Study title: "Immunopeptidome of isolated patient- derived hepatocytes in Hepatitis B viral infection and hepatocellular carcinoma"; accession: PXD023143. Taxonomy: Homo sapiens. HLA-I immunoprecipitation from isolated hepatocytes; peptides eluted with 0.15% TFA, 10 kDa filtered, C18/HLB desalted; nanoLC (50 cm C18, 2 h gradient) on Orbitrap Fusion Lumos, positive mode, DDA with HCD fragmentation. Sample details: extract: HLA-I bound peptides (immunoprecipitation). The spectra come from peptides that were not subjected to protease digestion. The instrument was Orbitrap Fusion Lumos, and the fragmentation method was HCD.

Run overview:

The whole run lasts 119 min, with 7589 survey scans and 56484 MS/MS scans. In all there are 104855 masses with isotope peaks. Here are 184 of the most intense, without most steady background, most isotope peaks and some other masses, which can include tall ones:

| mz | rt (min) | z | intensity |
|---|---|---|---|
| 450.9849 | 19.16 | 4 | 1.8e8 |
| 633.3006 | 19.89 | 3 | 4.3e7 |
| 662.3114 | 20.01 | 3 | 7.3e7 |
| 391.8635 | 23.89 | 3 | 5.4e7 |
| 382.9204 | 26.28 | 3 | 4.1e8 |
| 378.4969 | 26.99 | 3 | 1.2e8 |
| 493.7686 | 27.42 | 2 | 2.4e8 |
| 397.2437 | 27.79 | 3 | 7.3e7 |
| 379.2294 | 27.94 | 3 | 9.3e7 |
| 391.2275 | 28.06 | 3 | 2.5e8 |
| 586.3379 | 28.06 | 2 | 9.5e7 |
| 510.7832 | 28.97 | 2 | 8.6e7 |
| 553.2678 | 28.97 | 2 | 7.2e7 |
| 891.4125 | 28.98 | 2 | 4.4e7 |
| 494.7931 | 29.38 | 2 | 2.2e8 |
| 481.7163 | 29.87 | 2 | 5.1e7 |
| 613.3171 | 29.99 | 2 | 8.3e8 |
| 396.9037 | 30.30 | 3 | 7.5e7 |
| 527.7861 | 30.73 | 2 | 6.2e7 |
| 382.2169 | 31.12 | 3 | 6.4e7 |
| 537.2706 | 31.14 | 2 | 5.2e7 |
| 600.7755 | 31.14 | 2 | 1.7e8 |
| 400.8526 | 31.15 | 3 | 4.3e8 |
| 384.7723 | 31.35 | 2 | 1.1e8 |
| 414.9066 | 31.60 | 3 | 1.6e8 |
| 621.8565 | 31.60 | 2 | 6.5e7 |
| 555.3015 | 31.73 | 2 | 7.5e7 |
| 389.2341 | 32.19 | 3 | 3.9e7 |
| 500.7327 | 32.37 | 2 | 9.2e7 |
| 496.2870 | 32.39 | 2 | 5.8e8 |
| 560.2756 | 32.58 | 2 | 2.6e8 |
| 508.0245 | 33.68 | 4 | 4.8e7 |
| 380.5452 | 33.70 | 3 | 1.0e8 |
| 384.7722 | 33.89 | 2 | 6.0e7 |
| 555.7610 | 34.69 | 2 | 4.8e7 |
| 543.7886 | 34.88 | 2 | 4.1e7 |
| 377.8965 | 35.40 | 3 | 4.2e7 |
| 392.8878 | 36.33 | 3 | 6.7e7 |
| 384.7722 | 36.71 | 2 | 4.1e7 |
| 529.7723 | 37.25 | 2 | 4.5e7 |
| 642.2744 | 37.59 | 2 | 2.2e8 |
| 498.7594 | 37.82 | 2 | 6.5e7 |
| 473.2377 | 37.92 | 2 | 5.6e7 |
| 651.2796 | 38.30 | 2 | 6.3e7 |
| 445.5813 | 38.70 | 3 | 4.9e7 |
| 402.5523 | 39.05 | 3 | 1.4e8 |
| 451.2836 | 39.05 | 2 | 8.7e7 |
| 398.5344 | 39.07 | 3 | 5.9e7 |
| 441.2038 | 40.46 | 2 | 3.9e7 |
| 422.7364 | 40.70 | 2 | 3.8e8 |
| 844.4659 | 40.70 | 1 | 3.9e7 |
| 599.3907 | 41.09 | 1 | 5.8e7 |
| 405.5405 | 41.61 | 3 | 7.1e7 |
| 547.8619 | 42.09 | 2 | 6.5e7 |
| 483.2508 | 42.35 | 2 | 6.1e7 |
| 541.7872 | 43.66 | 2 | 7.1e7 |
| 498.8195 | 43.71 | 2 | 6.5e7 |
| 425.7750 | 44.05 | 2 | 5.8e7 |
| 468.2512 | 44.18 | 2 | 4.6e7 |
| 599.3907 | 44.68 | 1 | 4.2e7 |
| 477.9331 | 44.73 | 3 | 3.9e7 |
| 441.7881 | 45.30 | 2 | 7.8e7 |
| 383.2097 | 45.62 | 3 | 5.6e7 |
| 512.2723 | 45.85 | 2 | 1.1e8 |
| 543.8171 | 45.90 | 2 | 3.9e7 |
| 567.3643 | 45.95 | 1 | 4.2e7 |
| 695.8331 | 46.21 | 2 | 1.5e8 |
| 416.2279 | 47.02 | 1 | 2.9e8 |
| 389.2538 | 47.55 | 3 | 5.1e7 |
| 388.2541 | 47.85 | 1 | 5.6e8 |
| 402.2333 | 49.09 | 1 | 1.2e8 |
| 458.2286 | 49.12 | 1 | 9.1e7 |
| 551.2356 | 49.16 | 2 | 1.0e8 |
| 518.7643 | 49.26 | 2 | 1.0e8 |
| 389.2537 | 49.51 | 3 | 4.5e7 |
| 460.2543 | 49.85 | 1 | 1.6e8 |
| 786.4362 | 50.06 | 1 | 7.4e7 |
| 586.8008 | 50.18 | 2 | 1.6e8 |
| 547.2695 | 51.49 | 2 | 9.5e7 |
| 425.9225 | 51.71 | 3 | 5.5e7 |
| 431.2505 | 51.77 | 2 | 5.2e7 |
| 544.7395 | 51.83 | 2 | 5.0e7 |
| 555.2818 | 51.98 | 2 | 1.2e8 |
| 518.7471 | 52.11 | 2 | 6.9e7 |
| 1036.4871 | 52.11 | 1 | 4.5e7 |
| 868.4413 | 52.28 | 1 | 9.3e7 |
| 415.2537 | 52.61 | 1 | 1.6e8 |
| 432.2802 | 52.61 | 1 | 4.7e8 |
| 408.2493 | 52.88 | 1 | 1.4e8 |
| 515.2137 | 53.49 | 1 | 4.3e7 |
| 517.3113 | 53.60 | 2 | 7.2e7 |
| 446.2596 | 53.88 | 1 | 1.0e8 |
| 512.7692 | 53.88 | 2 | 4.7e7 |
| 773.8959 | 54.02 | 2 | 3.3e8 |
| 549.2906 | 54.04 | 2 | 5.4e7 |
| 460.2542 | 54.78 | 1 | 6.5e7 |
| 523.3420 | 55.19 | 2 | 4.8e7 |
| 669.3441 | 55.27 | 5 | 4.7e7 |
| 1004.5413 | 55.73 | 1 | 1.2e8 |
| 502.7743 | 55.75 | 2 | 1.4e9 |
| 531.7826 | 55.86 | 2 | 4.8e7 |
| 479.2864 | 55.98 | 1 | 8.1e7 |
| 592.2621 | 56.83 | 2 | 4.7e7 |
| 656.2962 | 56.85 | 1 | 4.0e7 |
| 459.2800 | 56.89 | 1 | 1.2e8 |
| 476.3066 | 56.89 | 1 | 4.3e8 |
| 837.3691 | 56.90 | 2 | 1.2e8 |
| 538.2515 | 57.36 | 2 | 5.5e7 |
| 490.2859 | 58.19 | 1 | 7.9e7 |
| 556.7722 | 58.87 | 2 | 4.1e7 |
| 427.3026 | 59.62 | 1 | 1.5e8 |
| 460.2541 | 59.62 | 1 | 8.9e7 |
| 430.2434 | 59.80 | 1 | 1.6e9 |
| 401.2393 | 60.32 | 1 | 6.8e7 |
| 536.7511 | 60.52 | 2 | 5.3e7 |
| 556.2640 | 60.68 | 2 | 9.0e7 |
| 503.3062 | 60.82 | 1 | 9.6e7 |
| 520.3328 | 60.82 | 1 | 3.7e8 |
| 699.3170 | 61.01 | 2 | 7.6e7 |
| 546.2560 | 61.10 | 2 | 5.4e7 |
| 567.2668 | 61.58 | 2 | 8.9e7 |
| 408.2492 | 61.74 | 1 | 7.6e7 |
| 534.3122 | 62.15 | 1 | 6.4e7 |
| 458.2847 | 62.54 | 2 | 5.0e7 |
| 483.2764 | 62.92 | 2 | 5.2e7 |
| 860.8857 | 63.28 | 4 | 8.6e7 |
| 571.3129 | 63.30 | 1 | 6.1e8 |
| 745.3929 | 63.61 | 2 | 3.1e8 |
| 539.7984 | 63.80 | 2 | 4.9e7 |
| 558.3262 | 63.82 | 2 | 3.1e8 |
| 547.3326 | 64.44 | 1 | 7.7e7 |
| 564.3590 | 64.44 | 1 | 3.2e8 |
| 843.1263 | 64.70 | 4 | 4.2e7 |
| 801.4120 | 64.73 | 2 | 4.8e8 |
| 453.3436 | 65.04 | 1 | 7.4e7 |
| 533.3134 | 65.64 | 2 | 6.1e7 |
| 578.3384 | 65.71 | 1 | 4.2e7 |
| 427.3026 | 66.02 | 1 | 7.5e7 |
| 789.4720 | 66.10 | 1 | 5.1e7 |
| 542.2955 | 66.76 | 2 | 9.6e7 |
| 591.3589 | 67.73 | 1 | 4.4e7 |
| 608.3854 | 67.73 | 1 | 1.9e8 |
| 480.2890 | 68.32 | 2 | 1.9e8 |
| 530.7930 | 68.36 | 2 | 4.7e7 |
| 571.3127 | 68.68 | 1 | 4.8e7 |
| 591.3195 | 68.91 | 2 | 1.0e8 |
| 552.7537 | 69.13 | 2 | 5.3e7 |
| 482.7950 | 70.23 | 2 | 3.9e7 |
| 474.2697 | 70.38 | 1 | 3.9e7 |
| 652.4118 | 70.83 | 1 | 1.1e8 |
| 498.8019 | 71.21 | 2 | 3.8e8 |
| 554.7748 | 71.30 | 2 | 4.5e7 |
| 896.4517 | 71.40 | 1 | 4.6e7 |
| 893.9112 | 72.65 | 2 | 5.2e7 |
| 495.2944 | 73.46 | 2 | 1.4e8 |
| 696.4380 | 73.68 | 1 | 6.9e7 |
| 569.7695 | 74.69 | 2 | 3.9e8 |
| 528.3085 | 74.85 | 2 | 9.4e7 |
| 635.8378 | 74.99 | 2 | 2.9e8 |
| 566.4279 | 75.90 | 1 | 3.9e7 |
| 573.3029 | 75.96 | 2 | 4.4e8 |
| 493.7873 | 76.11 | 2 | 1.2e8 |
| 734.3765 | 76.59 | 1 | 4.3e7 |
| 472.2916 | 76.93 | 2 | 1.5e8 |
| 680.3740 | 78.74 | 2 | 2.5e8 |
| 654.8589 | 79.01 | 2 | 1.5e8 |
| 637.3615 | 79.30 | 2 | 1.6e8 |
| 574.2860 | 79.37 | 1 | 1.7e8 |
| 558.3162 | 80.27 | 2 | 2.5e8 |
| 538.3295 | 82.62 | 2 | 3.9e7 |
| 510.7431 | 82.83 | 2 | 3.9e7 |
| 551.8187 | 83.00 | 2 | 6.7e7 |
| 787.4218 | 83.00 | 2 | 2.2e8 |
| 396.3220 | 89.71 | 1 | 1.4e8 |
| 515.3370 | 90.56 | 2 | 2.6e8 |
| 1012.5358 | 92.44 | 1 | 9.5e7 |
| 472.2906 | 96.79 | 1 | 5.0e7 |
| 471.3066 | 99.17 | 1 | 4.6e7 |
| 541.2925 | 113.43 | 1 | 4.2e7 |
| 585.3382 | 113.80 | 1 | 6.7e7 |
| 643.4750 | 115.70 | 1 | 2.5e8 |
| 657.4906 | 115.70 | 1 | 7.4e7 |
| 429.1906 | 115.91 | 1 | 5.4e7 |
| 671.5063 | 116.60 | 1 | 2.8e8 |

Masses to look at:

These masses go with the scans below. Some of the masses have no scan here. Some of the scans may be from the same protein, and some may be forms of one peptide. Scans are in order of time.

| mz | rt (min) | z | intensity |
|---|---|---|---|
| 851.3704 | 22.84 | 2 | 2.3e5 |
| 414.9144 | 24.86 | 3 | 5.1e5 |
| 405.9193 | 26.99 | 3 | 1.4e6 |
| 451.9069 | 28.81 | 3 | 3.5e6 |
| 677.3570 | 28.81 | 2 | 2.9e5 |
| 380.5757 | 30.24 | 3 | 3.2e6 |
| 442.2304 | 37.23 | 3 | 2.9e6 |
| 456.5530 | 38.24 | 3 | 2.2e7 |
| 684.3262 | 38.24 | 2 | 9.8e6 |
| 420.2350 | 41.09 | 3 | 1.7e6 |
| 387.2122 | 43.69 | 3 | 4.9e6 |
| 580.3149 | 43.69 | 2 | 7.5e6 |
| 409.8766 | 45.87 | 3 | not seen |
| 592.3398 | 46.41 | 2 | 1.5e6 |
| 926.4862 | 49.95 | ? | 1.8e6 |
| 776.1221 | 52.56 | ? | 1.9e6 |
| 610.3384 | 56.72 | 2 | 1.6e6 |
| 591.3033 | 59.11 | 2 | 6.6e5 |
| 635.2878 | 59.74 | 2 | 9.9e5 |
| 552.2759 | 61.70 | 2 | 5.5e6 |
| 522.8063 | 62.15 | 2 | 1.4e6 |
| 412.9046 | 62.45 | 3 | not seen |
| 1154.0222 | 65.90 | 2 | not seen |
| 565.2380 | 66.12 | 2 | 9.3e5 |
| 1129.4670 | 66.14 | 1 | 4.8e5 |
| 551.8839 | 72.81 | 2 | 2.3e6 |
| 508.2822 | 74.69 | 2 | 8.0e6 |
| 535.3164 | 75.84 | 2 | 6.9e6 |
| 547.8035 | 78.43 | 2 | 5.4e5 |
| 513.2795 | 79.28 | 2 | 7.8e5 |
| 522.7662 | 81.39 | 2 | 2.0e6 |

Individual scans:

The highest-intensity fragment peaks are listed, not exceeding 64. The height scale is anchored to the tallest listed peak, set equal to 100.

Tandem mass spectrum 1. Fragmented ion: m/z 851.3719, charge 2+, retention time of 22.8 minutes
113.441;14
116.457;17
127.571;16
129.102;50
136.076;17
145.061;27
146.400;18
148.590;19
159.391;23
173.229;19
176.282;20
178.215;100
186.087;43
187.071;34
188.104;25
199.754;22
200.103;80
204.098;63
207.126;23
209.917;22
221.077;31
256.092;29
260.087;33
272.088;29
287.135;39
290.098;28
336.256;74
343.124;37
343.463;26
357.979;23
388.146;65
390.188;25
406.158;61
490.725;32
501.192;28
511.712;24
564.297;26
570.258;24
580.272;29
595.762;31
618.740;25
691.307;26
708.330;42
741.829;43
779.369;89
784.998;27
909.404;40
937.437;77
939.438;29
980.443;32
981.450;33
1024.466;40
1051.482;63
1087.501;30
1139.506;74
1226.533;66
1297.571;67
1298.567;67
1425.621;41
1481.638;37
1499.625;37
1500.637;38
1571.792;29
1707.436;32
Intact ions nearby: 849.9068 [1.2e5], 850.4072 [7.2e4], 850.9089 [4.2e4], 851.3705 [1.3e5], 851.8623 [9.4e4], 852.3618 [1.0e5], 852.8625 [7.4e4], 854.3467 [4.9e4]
Peptide: KGGSYSQAASSNSAQGSD
Match probability: 90%
Alternative assignments: none
Peak identities: 136.076 -> imm(Y); 221.077 -> y2; 260.087 -> y3-H2O; 287.135 -> int SQA; 388.146 -> y4-H2O; 406.158 -> y4; 580.272 -> b6; 691.307 -> b7-NH3; 708.330 -> b7; 779.369 -> b8; 937.437 -> b10; 1024.466 -> b11

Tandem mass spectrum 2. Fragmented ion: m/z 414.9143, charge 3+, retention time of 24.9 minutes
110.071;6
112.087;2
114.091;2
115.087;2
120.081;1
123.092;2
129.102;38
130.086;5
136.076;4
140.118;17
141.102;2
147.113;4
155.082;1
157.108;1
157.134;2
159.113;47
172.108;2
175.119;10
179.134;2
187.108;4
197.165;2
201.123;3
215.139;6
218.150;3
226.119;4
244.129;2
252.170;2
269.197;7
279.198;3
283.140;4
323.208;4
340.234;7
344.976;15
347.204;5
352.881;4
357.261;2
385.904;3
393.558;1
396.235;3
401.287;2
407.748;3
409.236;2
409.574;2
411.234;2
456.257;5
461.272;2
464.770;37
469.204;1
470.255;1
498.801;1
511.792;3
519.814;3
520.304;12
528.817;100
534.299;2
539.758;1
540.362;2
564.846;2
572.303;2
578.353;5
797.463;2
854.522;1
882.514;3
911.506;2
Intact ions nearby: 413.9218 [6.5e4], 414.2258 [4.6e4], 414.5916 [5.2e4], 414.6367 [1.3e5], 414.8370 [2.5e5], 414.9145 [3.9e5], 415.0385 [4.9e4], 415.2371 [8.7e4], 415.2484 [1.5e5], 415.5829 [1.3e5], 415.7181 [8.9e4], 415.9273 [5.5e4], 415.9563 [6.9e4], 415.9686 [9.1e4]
Peptide: SVKNQERILR
Match probability: 99%
Alternative assignments: none
Peak identities: 112.087 -> imm(R-NH3); 157.108 -> y1-H2O; 159.113 -> a2; 175.119 -> y1; 187.108 -> b2; 279.198 -> y4++; 352.881 -> y8+++; 385.904 -> y9+++; 401.287 -> y3; 407.748 -> y6++; 409.236 -> parent-NH3+++; 409.574 -> parent-NH3+++ iso1; 411.234 -> b4-H2O; 456.257 -> y7-NH3++; 464.770 -> y7++; 519.814 -> y8-H2O++; 520.304 -> y8-NH3++; 528.817 -> y8++; 540.362 -> y4-NH3; 578.353 -> y9++; 797.463 -> y6-NH3; 911.506 -> y7-NH3

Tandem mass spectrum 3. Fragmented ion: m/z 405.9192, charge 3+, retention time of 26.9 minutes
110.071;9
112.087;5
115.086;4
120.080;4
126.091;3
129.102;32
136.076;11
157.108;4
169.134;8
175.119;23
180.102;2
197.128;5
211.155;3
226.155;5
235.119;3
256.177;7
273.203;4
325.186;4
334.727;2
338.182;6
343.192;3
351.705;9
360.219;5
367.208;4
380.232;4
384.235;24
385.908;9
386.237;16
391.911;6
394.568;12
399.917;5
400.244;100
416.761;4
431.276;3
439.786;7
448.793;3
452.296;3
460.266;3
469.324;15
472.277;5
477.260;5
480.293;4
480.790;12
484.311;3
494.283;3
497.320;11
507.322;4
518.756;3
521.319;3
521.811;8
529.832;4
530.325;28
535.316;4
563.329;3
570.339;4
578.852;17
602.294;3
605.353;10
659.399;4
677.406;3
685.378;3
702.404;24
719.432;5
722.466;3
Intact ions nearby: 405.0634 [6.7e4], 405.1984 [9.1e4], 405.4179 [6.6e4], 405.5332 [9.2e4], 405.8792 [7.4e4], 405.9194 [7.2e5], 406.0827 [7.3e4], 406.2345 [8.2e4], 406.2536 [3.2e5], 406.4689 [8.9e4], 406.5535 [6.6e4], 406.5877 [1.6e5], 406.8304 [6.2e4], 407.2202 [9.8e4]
Peptide: RVQLPKRYR
Match probability: 99%
Alternative assignments: none
Peak identities: 112.087 -> imm(R-NH3); 120.080 -> b2-NH3++; 136.076 -> imm(Y); 157.108 -> y1-H2O; 175.119 -> y1; 226.155 -> int PK; 256.177 -> b2; 338.182 -> y2; 351.705 -> y5-NH3++; 360.219 -> y5++; 367.208 -> b3-NH3; 384.235 -> b3; 399.917 -> parent-H2O+++; 400.244 -> parent-NH3+++; 416.761 -> y6++; 431.276 -> b7-NH3++; 439.786 -> b7++; 469.324 -> a4; 472.277 -> y7-NH3++; 477.260 -> y3-NH3; 480.293 -> b4-NH3; 480.790 -> y7++; 494.283 -> y3; 497.320 -> b4; 521.319 -> b8++; 521.811 -> y8-NH3++; 530.325 -> y8++; 605.353 -> y4-NH3; 702.404 -> y5-NH3; 719.432 -> y5; 722.466 -> b6

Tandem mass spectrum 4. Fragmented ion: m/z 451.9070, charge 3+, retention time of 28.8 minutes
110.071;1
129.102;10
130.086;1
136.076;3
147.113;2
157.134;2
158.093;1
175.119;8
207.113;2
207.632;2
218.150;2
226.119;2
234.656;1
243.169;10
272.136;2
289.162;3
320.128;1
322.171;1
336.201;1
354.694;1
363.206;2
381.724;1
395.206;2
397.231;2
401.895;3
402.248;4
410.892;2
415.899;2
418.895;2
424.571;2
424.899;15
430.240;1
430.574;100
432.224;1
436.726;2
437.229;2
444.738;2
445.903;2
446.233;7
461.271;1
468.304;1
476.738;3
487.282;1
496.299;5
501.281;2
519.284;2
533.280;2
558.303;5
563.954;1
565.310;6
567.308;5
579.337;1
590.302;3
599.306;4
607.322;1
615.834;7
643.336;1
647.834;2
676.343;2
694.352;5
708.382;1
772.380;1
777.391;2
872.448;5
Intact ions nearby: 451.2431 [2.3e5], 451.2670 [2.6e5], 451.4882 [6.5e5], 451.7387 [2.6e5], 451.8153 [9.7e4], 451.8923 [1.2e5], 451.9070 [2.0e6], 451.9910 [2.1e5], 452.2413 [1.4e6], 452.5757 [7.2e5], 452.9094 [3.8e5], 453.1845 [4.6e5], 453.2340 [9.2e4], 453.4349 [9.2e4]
Peptide: RTRVM[Oxidation]EYINR
Match probability: 99%
Alternative assignments: none
Peak identities: 136.076 -> imm(Y); 158.093 -> y1-NH3; 175.119 -> y1; 207.632 -> b3++; 272.136 -> y2-NH3; 289.162 -> y2; 322.171 -> b5-NH3++; 395.206 -> b6++; 397.231 -> b3-NH3; 402.248 -> y3; 430.574 -> parent-CH4SO+++; 445.903 -> parent-H2O+++; 446.233 -> parent-NH3+++; 476.738 -> b7++; 496.299 -> b4-NH3; 533.280 -> b8++; 565.310 -> y4; 567.308 -> y9-CH4SO++; 590.302 -> b9++; 599.306 -> y9++; 643.336 -> b5-NH3; 676.343 -> y5-H2O; 694.352 -> y5; 772.380 -> b6-NH3; 777.391 -> y6-CH4SO

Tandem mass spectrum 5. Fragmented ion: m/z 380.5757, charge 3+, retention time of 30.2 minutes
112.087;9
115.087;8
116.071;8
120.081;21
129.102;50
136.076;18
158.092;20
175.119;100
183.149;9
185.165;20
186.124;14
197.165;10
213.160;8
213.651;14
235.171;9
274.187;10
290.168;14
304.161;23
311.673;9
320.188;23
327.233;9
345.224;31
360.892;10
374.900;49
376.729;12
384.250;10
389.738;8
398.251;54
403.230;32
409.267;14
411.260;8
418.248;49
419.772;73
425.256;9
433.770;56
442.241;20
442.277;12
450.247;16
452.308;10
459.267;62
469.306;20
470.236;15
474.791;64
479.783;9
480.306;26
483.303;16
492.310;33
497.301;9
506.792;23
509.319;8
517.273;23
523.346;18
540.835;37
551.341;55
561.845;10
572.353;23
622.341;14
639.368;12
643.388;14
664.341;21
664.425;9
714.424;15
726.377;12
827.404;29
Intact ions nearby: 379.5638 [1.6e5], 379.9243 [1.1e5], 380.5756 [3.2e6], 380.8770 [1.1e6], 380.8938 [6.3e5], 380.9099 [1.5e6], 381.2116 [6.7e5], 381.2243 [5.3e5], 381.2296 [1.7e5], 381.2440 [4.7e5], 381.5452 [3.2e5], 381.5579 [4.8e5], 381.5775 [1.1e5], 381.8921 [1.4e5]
Peptide: RIRAALNAVR
Match probability: 99%
Alternative assignments: none
Peak identities: 112.087 -> imm(R-NH3); 158.092 -> y1-NH3; 175.119 -> y1; 213.651 -> b3++; 274.187 -> y2; 345.224 -> y3; 374.900 -> parent-NH3+++; 389.738 -> b7-NH3++; 398.251 -> b7++; 409.267 -> b3-NH3; 425.256 -> b8-NH3++; 433.770 -> b8++; 442.241 -> y4-NH3; 459.267 -> y4; 474.791 -> b9-NH3++; 480.306 -> b4-NH3; 483.303 -> b9++; 492.310 -> y9++; 551.341 -> b5-NH3; 572.353 -> y5; 643.388 -> y6; 664.425 -> b6-NH3; 714.424 -> y7
Further peaks fit a co-eluting peptide: KGKYFNVER, 3+, precursor 380.88. Ions: 186.124 -> b2; 304.161 -> y2; 403.230 -> y3; 517.273 -> y4; 664.341 -> y5; 827.404 -> y6

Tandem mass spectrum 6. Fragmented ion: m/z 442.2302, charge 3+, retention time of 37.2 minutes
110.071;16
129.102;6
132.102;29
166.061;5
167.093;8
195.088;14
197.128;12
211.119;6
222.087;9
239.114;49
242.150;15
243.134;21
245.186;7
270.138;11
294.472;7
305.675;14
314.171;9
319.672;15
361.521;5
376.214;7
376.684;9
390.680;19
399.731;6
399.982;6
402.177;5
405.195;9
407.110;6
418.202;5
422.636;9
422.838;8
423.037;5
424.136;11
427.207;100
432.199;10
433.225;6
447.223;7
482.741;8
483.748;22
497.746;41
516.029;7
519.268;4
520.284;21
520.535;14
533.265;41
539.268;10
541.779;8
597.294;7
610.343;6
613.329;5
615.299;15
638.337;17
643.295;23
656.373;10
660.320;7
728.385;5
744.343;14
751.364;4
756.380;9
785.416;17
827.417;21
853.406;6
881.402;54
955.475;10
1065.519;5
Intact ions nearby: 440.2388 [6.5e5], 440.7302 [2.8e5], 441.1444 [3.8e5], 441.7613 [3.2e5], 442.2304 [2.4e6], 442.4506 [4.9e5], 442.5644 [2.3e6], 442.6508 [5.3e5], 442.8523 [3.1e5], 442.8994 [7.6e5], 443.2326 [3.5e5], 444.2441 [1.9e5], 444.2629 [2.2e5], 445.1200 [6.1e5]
Peptide: THYDRAHIAQL
Match probability: 99%
Alternative assignments: none
Peak identities: 110.071 -> imm(H); 132.102 -> y1; 211.119 -> a2; 239.114 -> b2; 242.150 -> y2-H2O; 243.134 -> y2-NH3; 314.171 -> y3-NH3; 402.177 -> b3; 432.199 -> b7-H2O++; 497.746 -> b8++; 533.265 -> b9++; 597.294 -> b10++; 744.343 -> b6; 853.406 -> a7; 881.402 -> b7; 1065.519 -> b9

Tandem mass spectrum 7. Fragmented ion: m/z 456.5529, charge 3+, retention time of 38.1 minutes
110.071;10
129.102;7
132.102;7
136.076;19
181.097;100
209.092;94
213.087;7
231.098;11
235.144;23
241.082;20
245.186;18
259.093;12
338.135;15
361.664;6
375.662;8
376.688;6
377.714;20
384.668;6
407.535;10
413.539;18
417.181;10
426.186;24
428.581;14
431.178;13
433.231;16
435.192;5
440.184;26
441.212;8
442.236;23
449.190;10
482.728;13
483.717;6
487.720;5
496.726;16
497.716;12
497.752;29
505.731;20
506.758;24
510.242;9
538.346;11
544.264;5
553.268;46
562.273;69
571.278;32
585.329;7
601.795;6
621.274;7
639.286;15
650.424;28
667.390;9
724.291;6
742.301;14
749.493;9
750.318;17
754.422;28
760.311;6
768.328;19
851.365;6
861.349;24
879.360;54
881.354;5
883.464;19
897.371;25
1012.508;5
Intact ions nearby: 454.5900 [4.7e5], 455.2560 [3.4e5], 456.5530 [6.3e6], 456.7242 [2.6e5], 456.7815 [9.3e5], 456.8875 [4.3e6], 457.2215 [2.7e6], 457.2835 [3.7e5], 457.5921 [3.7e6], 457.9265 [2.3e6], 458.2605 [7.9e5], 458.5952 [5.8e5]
Peptide: EPEEESERHIL
Match probability: 99%
Alternative assignments: none
Peak identities: 110.071 -> imm(H); 132.102 -> y1; 209.092 -> b2-H2O; 245.186 -> y2; 338.135 -> b3-H2O; 377.714 -> y6++; 413.539 -> y10+++; 433.231 -> y7-H2O++; 442.236 -> y7++; 497.752 -> y8-H2O++; 506.758 -> y8++; 510.242 -> int SERH; 538.346 -> y4; 562.273 -> y9-H2O++; 571.278 -> y9++; 667.390 -> y5; 754.422 -> y6; 883.464 -> y7; 1012.508 -> y8

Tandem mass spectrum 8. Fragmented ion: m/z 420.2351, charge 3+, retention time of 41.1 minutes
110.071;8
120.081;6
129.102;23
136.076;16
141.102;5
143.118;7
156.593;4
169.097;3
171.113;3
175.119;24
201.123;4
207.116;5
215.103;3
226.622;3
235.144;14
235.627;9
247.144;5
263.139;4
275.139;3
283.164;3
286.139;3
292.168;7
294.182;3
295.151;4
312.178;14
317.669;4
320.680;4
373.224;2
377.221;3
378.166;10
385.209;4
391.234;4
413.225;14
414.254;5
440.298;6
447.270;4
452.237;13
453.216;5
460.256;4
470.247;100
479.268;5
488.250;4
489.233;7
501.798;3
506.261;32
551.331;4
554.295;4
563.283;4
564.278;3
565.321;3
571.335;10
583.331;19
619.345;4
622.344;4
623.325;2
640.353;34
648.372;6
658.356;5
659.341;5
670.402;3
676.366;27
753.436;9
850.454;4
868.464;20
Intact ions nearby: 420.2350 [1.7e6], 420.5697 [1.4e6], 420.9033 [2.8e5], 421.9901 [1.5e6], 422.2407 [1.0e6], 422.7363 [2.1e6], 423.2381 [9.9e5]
Peptide: KYVDLGLGTHR
Match probability: 99%
Alternative assignments: none
Peak identities: 110.071 -> imm(H); 136.076 -> imm(Y); 143.118 -> int LG-CO; 156.593 -> y2++; 171.113 -> int LG; 175.119 -> y1; 207.116 -> y3++; 215.103 -> int VD; 226.622 -> y4-H2O++; 235.144 -> int YV-CO; 235.627 -> y4++; 263.139 -> int YV; 275.139 -> b2-NH3; 283.164 -> y5-H2O++; 286.139 -> int DLG; 292.168 -> b2; 295.151 -> y2-NH3; 312.178 -> y2; 320.680 -> y6++; 373.224 -> b3-H2O; 377.221 -> y7++; 378.166 -> int YVD; 385.209 -> int VDLG; 391.234 -> b3; 413.225 -> y3; 452.237 -> y4-H2O; 453.216 -> y4-NH3; 470.247 -> y4; 488.250 -> b4-H2O; 489.233 -> b4-NH3; 506.261 -> b4; 565.321 -> y5-H2O; 583.331 -> y5; 619.345 -> b5; 622.344 -> y6-H2O; 623.325 -> y6-NH3; 640.353 -> y6; 648.372 -> a6; 658.356 -> b6-H2O; 659.341 -> b6-NH3; 676.366 -> b6; 753.436 -> y7; 850.454 -> y8-H2O; 868.464 -> y8

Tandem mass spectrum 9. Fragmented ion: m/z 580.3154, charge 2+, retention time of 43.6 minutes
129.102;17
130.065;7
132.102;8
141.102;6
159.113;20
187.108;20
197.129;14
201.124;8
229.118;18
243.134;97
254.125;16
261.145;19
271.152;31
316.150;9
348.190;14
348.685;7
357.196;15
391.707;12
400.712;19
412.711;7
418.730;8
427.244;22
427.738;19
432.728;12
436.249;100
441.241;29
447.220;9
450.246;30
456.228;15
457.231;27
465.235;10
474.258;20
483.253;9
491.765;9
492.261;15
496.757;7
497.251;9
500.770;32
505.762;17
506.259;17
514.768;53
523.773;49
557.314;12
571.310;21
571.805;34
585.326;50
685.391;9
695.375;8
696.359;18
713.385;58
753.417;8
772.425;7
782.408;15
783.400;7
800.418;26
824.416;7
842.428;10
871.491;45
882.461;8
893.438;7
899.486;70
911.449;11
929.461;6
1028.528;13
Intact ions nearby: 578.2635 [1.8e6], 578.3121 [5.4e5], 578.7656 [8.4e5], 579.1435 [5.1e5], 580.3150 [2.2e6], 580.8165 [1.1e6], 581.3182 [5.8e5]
Peptide: NRWKQSVEL
Match probability: 99%
Alternative assignments: none
Peak identities: 132.102 -> y1; 159.113 -> int SV-CO; 187.108 -> int SV; 201.124 -> int VE-CO; 229.118 -> int VE; 243.134 -> y2-H2O; 254.125 -> b2-NH3; 261.145 -> y2; 271.152 -> b2; 316.150 -> int SVE; 348.190 -> b5-H2O++; 348.685 -> b5-NH3++; 357.196 -> b5++; 391.707 -> b6-H2O++; 400.712 -> b6++; 441.241 -> b7-H2O++; 450.246 -> b7++; 457.231 -> b3; 505.762 -> b8-H2O++; 506.259 -> b8-NH3++; 514.768 -> b8++; 571.310 -> parent-H2O++; 571.805 -> parent-NH3++; 585.326 -> b4; 685.391 -> y6-H2O; 695.375 -> b5-H2O; 696.359 -> b5-NH3; 713.385 -> b5; 772.425 -> a6; 782.408 -> b6-H2O; 800.418 -> b6; 871.491 -> a7; 882.461 -> b7-NH3; 899.486 -> b7; 1028.528 -> b8

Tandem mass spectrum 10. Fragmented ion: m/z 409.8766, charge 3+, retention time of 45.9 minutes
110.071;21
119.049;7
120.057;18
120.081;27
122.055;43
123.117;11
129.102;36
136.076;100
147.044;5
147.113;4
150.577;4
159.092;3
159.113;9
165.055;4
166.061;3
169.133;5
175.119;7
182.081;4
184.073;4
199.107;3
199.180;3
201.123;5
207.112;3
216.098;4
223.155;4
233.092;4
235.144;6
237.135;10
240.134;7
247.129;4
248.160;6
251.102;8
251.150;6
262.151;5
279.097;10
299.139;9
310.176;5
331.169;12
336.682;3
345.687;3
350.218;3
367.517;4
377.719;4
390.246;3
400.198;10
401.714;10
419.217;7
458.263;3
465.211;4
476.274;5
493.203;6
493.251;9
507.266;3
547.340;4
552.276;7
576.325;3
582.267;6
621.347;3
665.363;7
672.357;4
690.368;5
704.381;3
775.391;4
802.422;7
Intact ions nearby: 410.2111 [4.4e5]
Peptide: YYVHLGGQKY
Match probability: 99%
Alternative assignments: none
Peak identities: 110.071 -> imm(H); 136.076 -> imm(Y); 182.081 -> y1; 299.139 -> a2; 310.176 -> y2; 350.218 -> int VHL; 400.198 -> int YVH; 401.714 -> y7++; 552.276 -> y5; 665.363 -> y6; 802.422 -> y7

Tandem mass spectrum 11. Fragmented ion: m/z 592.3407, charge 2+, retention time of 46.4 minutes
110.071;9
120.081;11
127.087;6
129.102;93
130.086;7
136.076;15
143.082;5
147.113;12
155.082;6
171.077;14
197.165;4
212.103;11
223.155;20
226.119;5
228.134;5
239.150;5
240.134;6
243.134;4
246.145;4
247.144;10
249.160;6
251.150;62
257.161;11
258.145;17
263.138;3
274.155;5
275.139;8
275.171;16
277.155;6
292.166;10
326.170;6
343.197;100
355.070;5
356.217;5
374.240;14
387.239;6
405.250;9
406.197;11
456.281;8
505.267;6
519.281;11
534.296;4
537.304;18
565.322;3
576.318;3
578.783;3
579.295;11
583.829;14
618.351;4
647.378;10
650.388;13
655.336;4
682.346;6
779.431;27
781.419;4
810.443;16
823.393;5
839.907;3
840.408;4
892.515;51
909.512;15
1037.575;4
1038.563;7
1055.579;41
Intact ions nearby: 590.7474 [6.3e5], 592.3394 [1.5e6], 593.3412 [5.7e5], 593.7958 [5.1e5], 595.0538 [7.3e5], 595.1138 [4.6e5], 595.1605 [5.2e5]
Peptide: KYIEIYVQK
Match probability: 99%
Alternative assignments: none
Peak identities: 129.102 -> y1-H2O; 130.086 -> y1-NH3; 136.076 -> imm(Y); 147.113 -> y1; 228.134 -> int VQ; 243.134 -> int IE; 249.160 -> int YI-CO; 257.161 -> y2-H2O; 258.145 -> y2-NH3; 263.138 -> int YV; 274.155 -> b2-H2O; 275.139 -> b2-NH3; 275.171 -> y2; 277.155 -> int YI; 292.166 -> b2; 356.217 -> int IEI; 374.240 -> y3; 387.239 -> b3-H2O; 405.250 -> b3; 406.197 -> int YIE; 505.267 -> int EIYV; 519.281 -> int YIEI; 534.296 -> b4; 537.304 -> y4; 583.829 -> parent-NH3++; 647.378 -> b5; 650.388 -> y5; 779.431 -> y6; 810.443 -> b6; 892.515 -> y7; 909.512 -> b7; 1037.575 -> b8; 1055.579 -> y8

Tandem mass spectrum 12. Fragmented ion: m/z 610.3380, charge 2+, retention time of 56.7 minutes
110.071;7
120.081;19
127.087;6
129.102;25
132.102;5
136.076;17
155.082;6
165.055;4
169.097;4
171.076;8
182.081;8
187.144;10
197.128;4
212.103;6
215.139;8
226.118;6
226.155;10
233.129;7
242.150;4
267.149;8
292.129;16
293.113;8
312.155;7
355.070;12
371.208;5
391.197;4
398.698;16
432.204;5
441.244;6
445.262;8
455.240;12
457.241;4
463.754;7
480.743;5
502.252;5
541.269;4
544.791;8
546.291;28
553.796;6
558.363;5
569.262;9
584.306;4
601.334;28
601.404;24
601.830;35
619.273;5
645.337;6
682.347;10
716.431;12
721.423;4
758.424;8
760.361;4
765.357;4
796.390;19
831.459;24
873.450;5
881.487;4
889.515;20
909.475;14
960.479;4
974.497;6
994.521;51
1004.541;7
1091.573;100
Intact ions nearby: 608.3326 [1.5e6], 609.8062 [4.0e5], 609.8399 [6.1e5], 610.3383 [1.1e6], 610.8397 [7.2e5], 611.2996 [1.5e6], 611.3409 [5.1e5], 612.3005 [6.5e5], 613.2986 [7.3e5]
Peptide: KPYDDSRLLL
Match probability: 99%
Alternative assignments: none
Peak identities: 132.102 -> y1; 136.076 -> imm(Y); 226.155 -> b2; 371.208 -> b3-H2O; 544.791 -> b9++; 546.291 -> y9++; 601.334 -> parent-H2O++; 601.404 -> y5; 601.830 -> parent-NH3++; 619.273 -> b5; 716.431 -> y6; 831.459 -> y7; 994.521 -> y8; 1091.573 -> y9
Further peaks fit a co-eluting peptide: FFHHINLQY, 2+, precursor 609.81. Ions: 182.081 -> y1; 432.204 -> b3; 569.262 -> b4; 682.347 -> b5; 796.390 -> b6; 909.475 -> b7

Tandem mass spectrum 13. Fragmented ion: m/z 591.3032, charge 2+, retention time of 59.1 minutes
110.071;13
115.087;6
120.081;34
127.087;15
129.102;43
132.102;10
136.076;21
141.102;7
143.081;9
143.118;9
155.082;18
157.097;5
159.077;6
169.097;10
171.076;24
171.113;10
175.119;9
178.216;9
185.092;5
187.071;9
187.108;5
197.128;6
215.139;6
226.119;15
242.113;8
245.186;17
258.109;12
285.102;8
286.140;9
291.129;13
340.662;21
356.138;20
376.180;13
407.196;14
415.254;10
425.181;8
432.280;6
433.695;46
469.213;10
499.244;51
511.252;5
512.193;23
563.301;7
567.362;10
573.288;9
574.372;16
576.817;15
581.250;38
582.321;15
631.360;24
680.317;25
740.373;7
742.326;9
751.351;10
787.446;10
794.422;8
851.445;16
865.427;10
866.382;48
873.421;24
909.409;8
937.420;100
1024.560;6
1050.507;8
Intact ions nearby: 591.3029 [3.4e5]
Peptide: M[Oxidation]HAPQVADAIL
Match probability: 99%
Alternative assignments: none
Peak identities: 110.071 -> imm(H); 132.102 -> y1; 141.102 -> int AP-CO; 143.118 -> int VA-CO; 159.077 -> int AD-CO; 169.097 -> int AP; 171.113 -> int VA; 187.071 -> int AD; 226.119 -> int PQ; 245.186 -> y2; 258.109 -> int ADA; 285.102 -> b2; 286.140 -> int VAD; 291.129 -> b5++; 340.662 -> b6++; 356.138 -> b3; 376.180 -> b7++; 425.181 -> b8-NH3++; 433.695 -> b8++; 469.213 -> b9++; 511.252 -> int PQVAD; 581.250 -> b5; 680.317 -> b6; 751.351 -> b7; 866.382 -> b8; 873.421 -> b9-CH4SO; 937.420 -> b9; 1050.507 -> b10

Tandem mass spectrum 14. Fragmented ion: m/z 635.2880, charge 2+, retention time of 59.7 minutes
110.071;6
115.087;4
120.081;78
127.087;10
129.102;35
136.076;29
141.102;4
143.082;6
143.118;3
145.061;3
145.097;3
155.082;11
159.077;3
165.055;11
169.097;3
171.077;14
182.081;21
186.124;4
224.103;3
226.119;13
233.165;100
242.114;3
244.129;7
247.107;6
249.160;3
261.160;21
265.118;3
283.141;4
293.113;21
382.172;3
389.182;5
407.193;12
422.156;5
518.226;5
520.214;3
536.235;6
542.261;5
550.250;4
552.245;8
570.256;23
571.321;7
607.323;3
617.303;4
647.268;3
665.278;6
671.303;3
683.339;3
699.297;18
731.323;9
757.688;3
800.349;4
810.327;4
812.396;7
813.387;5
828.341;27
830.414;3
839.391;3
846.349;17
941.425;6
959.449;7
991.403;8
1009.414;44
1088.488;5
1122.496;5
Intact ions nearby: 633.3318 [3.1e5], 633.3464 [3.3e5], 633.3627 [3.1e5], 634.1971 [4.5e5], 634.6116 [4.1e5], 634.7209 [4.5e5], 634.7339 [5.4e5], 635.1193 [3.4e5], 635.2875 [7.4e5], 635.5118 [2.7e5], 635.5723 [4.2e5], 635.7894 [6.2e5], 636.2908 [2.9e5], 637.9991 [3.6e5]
Peptide: FLYDKYEEY
Match probability: 99%
Alternative assignments: none
Peak identities: 120.081 -> imm(F); 136.076 -> imm(Y); 182.081 -> y1; 233.165 -> a2; 244.129 -> int DK; 261.160 -> b2; 293.113 -> y2-H2O; 407.193 -> b6-NH3++; 422.156 -> y3-H2O; 536.235 -> b8-NH3++; 550.250 -> int KYEE; 570.256 -> int YDKY; 731.323 -> y5; 812.396 -> b6-H2O; 813.387 -> b6-NH3; 828.341 -> y6-H2O; 830.414 -> b6; 846.349 -> y6; 959.449 -> b7; 991.403 -> y7-H2O; 1009.414 -> y7; 1088.488 -> b8; 1122.496 -> y8

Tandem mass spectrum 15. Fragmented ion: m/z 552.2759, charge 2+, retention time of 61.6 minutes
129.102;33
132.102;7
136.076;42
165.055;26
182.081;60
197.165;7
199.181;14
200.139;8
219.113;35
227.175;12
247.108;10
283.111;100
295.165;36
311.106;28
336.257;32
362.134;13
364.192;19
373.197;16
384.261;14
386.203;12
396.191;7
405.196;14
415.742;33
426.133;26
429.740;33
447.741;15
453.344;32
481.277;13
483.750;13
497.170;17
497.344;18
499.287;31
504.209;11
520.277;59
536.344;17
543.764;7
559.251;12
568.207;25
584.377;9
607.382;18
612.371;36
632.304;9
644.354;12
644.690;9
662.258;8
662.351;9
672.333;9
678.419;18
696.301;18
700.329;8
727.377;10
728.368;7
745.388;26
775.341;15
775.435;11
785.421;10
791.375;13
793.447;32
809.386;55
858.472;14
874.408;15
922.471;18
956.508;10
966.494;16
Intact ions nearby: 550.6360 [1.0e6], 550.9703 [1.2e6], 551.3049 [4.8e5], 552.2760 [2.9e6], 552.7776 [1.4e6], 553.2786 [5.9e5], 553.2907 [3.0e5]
Peptide: M[Oxidation]YDAAKLLY
Match probability: 99%
Alternative assignments: none
Peak identities: 136.076 -> imm(Y); 182.081 -> y1; 199.181 -> int LL-CO; 200.139 -> int AK; 227.175 -> int LL; 247.108 -> b2-CH4SO; 283.111 -> a2; 295.165 -> y2; 311.106 -> b2; 362.134 -> b3-CH4SO; 384.261 -> int AAKL; 386.203 -> int DAAK; 396.191 -> b7-H2O++; 405.196 -> b7++; 426.133 -> b3; 497.170 -> b4; 504.209 -> b5-CH4SO; 520.277 -> parent-CH4SO++; 536.344 -> y4; 543.764 -> parent-NH3++; 568.207 -> b5; 607.382 -> y5; 632.304 -> b6-CH4SO; 678.419 -> y6; 696.301 -> b6; 745.388 -> b7-CH4SO; 775.435 -> y7-H2O; 791.375 -> b7-H2O; 793.447 -> y7; 809.386 -> b7; 858.472 -> b8-CH4SO; 922.471 -> b8; 956.508 -> y8

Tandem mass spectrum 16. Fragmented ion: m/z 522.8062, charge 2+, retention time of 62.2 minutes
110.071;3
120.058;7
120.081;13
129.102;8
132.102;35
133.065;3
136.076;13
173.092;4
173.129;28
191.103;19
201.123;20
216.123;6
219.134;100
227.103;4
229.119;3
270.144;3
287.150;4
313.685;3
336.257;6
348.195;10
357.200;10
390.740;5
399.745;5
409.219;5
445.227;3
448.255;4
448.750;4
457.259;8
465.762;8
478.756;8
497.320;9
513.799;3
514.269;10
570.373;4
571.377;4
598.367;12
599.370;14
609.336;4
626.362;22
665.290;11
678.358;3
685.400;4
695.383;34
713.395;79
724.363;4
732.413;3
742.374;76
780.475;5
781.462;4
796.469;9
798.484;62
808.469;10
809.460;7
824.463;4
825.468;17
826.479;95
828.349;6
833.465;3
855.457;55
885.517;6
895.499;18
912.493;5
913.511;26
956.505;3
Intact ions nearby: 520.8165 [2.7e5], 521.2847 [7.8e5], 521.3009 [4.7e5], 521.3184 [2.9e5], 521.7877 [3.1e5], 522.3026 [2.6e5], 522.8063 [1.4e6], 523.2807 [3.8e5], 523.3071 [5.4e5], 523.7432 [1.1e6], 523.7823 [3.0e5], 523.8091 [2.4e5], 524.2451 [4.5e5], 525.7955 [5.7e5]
Peptide: QRLVESISL
Match probability: 99%
Alternative assignments: none
Peak identities: 132.102 -> y1; 201.123 -> y2-H2O; 219.134 -> y2; 229.119 -> int VE; 313.685 -> b5++; 348.195 -> b6-H2O++; 357.200 -> b6++; 448.255 -> b8-H2O++; 448.750 -> b8-NH3++; 457.259 -> b8++; 497.320 -> b4; 513.799 -> parent-H2O++; 598.367 -> a5; 609.336 -> b5-NH3; 626.362 -> b5; 685.400 -> a6; 695.383 -> b6-H2O; 713.395 -> b6; 798.484 -> a7; 808.469 -> b7-H2O; 809.460 -> b7-NH3; 826.479 -> b7; 885.517 -> a8; 895.499 -> b8-H2O; 913.511 -> b8

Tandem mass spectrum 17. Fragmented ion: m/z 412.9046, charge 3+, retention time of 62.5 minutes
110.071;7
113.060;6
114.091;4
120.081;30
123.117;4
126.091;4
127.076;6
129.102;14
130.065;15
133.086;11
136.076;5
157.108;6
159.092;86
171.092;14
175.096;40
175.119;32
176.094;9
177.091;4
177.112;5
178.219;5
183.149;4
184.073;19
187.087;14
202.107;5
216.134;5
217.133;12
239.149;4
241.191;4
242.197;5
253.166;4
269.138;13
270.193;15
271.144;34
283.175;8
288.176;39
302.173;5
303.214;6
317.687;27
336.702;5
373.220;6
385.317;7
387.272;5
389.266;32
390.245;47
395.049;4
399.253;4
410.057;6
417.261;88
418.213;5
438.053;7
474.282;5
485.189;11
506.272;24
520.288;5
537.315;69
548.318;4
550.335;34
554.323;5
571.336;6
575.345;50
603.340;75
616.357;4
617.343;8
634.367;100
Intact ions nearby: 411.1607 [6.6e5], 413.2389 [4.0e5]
Peptide: RLFWPFSKR
Match probability: 99%
Alternative assignments: none
Peak identities: 120.081 -> imm(F); 157.108 -> y1-H2O; 159.092 -> imm(W); 175.119 -> y1; 216.134 -> int SK; 242.197 -> a2; 253.166 -> b2-NH3; 270.193 -> b2; 302.173 -> b4++; 303.214 -> y2; 317.687 -> y5++; 373.220 -> y3-NH3; 389.266 -> a3; 390.245 -> y3; 399.253 -> b3-H2O; 417.261 -> b3; 520.288 -> y4-NH3; 537.315 -> y4; 575.345 -> a4; 603.340 -> b4; 616.357 -> y5-H2O; 617.343 -> y5-NH3; 634.367 -> y5

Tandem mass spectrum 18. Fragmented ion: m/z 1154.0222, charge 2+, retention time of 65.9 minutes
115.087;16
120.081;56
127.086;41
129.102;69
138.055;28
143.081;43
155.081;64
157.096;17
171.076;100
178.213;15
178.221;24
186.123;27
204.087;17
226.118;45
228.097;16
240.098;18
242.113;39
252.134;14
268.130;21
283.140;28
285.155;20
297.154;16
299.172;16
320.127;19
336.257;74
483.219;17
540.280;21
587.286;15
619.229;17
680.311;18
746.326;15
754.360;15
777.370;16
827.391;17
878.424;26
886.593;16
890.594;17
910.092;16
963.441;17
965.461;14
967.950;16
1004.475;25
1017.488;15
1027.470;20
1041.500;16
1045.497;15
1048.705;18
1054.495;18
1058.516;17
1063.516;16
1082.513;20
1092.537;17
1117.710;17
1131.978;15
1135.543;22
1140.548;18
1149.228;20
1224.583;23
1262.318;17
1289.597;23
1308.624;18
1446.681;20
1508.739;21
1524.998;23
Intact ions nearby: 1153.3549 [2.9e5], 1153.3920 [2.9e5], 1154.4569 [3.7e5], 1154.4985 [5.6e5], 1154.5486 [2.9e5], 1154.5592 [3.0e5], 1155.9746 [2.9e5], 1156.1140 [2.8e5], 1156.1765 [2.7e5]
Peptide: unidentified

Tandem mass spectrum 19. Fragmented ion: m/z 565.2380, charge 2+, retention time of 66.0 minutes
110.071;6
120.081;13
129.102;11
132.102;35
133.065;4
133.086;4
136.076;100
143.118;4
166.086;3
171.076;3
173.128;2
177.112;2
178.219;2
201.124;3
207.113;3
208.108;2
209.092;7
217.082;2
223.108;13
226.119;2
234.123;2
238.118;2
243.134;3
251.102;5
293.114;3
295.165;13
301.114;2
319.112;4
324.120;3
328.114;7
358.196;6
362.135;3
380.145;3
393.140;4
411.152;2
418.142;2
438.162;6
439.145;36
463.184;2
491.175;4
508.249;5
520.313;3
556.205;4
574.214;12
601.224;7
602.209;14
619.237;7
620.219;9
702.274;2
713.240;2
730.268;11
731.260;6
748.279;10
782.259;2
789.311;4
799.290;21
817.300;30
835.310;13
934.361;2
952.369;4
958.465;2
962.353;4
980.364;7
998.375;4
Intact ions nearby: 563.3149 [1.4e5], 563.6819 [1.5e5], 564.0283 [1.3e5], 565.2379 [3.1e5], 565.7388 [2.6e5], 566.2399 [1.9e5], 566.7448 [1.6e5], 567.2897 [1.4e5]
Peptide: QPDDYESYL
Match probability: 99%
Alternative assignments: none
Peak identities: 132.102 -> y1; 136.076 -> imm(Y); 208.108 -> b2-H2O; 209.092 -> b2-NH3; 217.082 -> int ES; 223.108 -> int SY-CO; 226.119 -> b2; 251.102 -> int SY; 293.114 -> int YE; 295.165 -> y2; 324.120 -> b3-NH3; 328.114 -> int PDD; 362.135 -> int YES-H2O; 380.145 -> int YES; 438.162 -> b4-H2O; 439.145 -> b4-NH3; 491.175 -> int PDDY; 601.224 -> b5-H2O; 602.209 -> b5-NH3; 619.237 -> b5; 620.219 -> int PDDYE; 730.268 -> b6-H2O; 748.279 -> b6; 817.300 -> b7-H2O; 835.310 -> b7; 980.364 -> b8-H2O; 998.375 -> b8

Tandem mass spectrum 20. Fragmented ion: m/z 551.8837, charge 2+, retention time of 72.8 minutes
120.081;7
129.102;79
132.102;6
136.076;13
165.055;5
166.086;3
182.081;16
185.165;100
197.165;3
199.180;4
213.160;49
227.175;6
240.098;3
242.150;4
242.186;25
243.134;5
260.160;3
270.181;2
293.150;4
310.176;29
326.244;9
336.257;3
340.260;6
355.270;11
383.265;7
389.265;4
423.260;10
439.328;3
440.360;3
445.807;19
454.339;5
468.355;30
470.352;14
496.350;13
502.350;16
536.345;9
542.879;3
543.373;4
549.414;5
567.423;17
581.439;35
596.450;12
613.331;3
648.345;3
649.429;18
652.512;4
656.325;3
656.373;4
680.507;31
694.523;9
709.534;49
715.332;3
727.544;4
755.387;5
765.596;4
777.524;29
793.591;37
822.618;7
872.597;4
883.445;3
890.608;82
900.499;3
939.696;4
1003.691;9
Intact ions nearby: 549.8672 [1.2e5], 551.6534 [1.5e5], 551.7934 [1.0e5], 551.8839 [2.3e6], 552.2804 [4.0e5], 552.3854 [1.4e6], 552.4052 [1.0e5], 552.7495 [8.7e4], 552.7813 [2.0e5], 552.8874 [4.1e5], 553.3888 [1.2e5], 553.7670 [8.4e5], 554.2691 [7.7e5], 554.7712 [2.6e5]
Peptide: VILKLLLKY
Match probability: 99%
Alternative assignments: none
Peak identities: 136.076 -> imm(Y); 182.081 -> y1; 185.165 -> a2; 199.180 -> int IL-CO; 213.160 -> b2; 227.175 -> int IL; 242.186 -> int LK; 260.160 -> y4-NH3++; 293.150 -> y2-NH3; 310.176 -> y2; 326.244 -> b3; 340.260 -> int LLL; 355.270 -> int ILK; 389.265 -> y6++; 423.260 -> y3; 445.807 -> y7++; 454.339 -> b4; 468.355 -> int ILKL; 502.350 -> y8++; 536.345 -> y4; 542.879 -> parent-H2O++; 543.373 -> parent-NH3++; 549.414 -> b5-H2O; 567.423 -> b5; 649.429 -> y5; 652.512 -> a6; 680.507 -> b6; 765.596 -> a7; 777.524 -> y6; 793.591 -> b7; 890.608 -> y7; 1003.691 -> y8

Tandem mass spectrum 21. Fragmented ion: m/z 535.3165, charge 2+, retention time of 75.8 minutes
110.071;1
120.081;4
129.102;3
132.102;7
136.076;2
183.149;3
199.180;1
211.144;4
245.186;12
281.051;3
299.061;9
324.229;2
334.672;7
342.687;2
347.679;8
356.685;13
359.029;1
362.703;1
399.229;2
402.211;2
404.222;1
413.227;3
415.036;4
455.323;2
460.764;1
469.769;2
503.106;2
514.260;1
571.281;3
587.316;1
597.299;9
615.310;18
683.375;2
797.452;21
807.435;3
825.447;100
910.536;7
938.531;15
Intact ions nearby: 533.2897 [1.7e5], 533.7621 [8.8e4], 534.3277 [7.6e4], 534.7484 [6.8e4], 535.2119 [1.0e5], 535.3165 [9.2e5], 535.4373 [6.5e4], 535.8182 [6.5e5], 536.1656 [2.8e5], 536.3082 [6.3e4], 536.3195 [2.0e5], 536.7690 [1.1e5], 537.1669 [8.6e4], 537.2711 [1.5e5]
Peptide: ERDLTPLIL
Match probability: 99%
Alternative assignments: none
Peak identities: 132.102 -> y1; 183.149 -> int PL-CO; 211.144 -> int PL; 245.186 -> y2; 324.229 -> int PLI; 347.679 -> b6-H2O++; 356.685 -> b6++; 404.222 -> b7-H2O++; 413.227 -> b7++; 455.323 -> y4; 460.764 -> b8-H2O++; 469.769 -> b8++; 514.260 -> b4; 587.316 -> a5; 597.299 -> b5-H2O; 615.310 -> b5; 797.452 -> a7; 807.435 -> b7-H2O; 825.447 -> b7; 910.536 -> a8; 938.531 -> b8

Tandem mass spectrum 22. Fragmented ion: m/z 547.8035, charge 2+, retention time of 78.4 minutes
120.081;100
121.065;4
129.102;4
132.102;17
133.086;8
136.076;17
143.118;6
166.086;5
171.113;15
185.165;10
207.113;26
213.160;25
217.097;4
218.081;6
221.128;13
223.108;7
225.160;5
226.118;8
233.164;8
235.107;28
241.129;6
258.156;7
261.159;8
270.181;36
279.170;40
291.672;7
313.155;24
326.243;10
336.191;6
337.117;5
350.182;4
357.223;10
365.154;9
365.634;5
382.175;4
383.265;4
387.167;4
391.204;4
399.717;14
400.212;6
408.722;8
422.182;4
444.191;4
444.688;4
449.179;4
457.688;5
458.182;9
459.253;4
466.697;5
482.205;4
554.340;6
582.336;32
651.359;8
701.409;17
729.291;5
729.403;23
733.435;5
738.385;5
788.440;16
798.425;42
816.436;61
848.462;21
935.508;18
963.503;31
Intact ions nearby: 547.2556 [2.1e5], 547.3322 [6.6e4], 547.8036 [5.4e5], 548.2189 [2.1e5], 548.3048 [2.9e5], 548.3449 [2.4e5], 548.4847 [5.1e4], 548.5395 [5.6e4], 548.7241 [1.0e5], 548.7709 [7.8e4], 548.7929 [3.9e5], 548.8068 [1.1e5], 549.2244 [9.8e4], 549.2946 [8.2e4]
Peptide: TRVPQFSFL
Match probability: 99%
Alternative assignments: none
Peak identities: 120.081 -> imm(F); 132.102 -> y1; 207.113 -> int FS-CO; 217.097 -> int FS-H2O; 226.118 -> int PQ; 235.107 -> int FS; 241.129 -> b2-NH3; 258.156 -> b2; 261.159 -> y2-H2O; 279.170 -> y2; 291.672 -> b5++; 357.223 -> b3; 382.175 -> int FSF; 399.717 -> b7-H2O++; 400.212 -> b7-NH3++; 408.722 -> b7++; 554.340 -> a5; 582.336 -> b5; 701.409 -> a6; 729.403 -> b6; 738.385 -> y6; 788.440 -> a7; 798.425 -> b7-H2O; 816.436 -> b7; 935.508 -> a8; 963.503 -> b8

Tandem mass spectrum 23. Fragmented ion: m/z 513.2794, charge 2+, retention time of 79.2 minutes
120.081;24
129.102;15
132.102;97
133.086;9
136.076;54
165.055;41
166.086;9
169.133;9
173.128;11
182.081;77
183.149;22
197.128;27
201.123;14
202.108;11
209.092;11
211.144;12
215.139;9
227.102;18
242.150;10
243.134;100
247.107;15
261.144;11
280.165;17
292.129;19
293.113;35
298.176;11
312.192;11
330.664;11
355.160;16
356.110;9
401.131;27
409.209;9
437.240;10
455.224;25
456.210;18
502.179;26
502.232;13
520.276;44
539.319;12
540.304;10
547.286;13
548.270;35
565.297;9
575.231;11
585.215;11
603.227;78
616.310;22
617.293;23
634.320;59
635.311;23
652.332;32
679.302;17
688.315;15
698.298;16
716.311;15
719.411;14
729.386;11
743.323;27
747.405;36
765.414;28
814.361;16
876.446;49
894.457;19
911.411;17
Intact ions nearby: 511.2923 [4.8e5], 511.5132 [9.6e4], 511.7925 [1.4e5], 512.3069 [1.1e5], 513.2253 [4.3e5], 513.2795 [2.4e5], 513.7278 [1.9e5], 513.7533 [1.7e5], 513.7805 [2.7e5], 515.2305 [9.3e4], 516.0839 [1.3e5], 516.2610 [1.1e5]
Peptide: QPEPISLEL
Match probability: 95%
Alternative assignments: none
Peak identities: 132.102 -> y1; 209.092 -> b2-NH3; 243.134 -> y2-H2O; 261.144 -> y2; 280.165 -> int PIS-H2O; 298.176 -> int PIS; 355.160 -> b3; 437.240 -> int PEPI; 540.304 -> int PISLE; 547.286 -> b5-H2O; 548.270 -> b5-NH3; 565.297 -> b5; 634.320 -> b6-H2O; 652.332 -> b6; 747.405 -> b7-H2O; 765.414 -> b7; 876.446 -> b8-H2O; 894.457 -> b8

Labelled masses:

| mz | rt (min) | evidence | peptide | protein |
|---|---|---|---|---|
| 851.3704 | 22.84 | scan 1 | KGGSYSQAASSNSAQGSD | HLA-H |
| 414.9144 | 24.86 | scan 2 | SVKNQERILR | TMT1A |
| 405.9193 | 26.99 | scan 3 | RVQLPKRYR | RABGAP1 (or a close relative) |
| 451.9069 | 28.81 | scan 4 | RTRVM[Oxidation]EYINR | CLTC |
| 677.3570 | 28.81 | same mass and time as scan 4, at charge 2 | RTRVM[Oxidation]EYINR | CLTC |
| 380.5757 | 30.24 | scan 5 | RIRAALNAVR | NHERF1 |
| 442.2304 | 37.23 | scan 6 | THYDRAHIAQL | CLTC (or a close relative) |
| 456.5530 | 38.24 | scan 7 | EPEEESERHIL | RNF213 |
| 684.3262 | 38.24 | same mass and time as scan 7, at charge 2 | EPEEESERHIL | RNF213 |
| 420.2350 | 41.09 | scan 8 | KYVDLGLGTHR | RNF213 |
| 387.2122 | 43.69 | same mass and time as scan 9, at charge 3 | NRWKQSVEL | CLTC |
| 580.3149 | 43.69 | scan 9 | NRWKQSVEL | CLTC |
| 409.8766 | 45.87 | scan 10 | YYVHLGGQKY | RNF213 |
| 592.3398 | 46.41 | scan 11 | KYIEIYVQK | CLTC |
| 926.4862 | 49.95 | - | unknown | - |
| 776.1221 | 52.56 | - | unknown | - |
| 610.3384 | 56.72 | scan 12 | KPYDDSRLLL | RNF213 |
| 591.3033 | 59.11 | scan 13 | M[Oxidation]HAPQVADAIL | CLTC |
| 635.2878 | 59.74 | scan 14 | FLYDKYEEY | CLTC (or a close relative) |
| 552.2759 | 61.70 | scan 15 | M[Oxidation]YDAAKLLY | CLTC |
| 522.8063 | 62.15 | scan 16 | QRLVESISL | RNF213 |
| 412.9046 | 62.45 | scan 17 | RLFWPFSKR | RABGAP1 |
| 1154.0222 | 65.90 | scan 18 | unknown | - |
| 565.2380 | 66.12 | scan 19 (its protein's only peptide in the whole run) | QPDDYESYL | FBXO21 (rests on one peptide) |
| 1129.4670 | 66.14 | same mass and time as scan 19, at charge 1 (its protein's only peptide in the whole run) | QPDDYESYL | FBXO21 (rests on one peptide) |
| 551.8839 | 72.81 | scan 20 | VILKLLLKY | RNF213 |
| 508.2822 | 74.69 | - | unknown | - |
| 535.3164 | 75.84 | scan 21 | ERDLTPLIL | RNF213 |
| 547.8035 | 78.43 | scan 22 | TRVPQFSFL | RNF213 |
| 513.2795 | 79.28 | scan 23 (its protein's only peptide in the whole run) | QPEPISLEL | TRIM68 (rests on one peptide) |
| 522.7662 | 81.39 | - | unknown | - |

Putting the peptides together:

- Scans 3 and 17: 2 peptides of Rab GTPase-activating protein 1 (RABGAP1, Q9Y3P9). These scans cover residues 438-446 and 784-792 of its 1069 residues. 1 of the peptides could also come from a close relative.
- Scans 4, 6, 9, 11, 13, 14 and 15: 7 peptides of Clathrin heavy chain 1 (CLTC, Q00610). These scans cover residues 590-600, 606-616, 798-806, 1037-1046, 1210-1218, 1363-1371 and 1519-1527 of its 1675 residues. 2 of the peptides could also come from a close relative.
- Scans 7, 8, 10, 12, 16, 20, 21 and 22: 8 peptides of E3 ubiquitin-protein ligase RNF213 (RNF213, Q63HN8). These scans cover residues 1259-1269, 2116-2124, 2599-2607, 2713-2722, 3119-3137, 4133-4141 and 4926-4934 of its 5207 residues.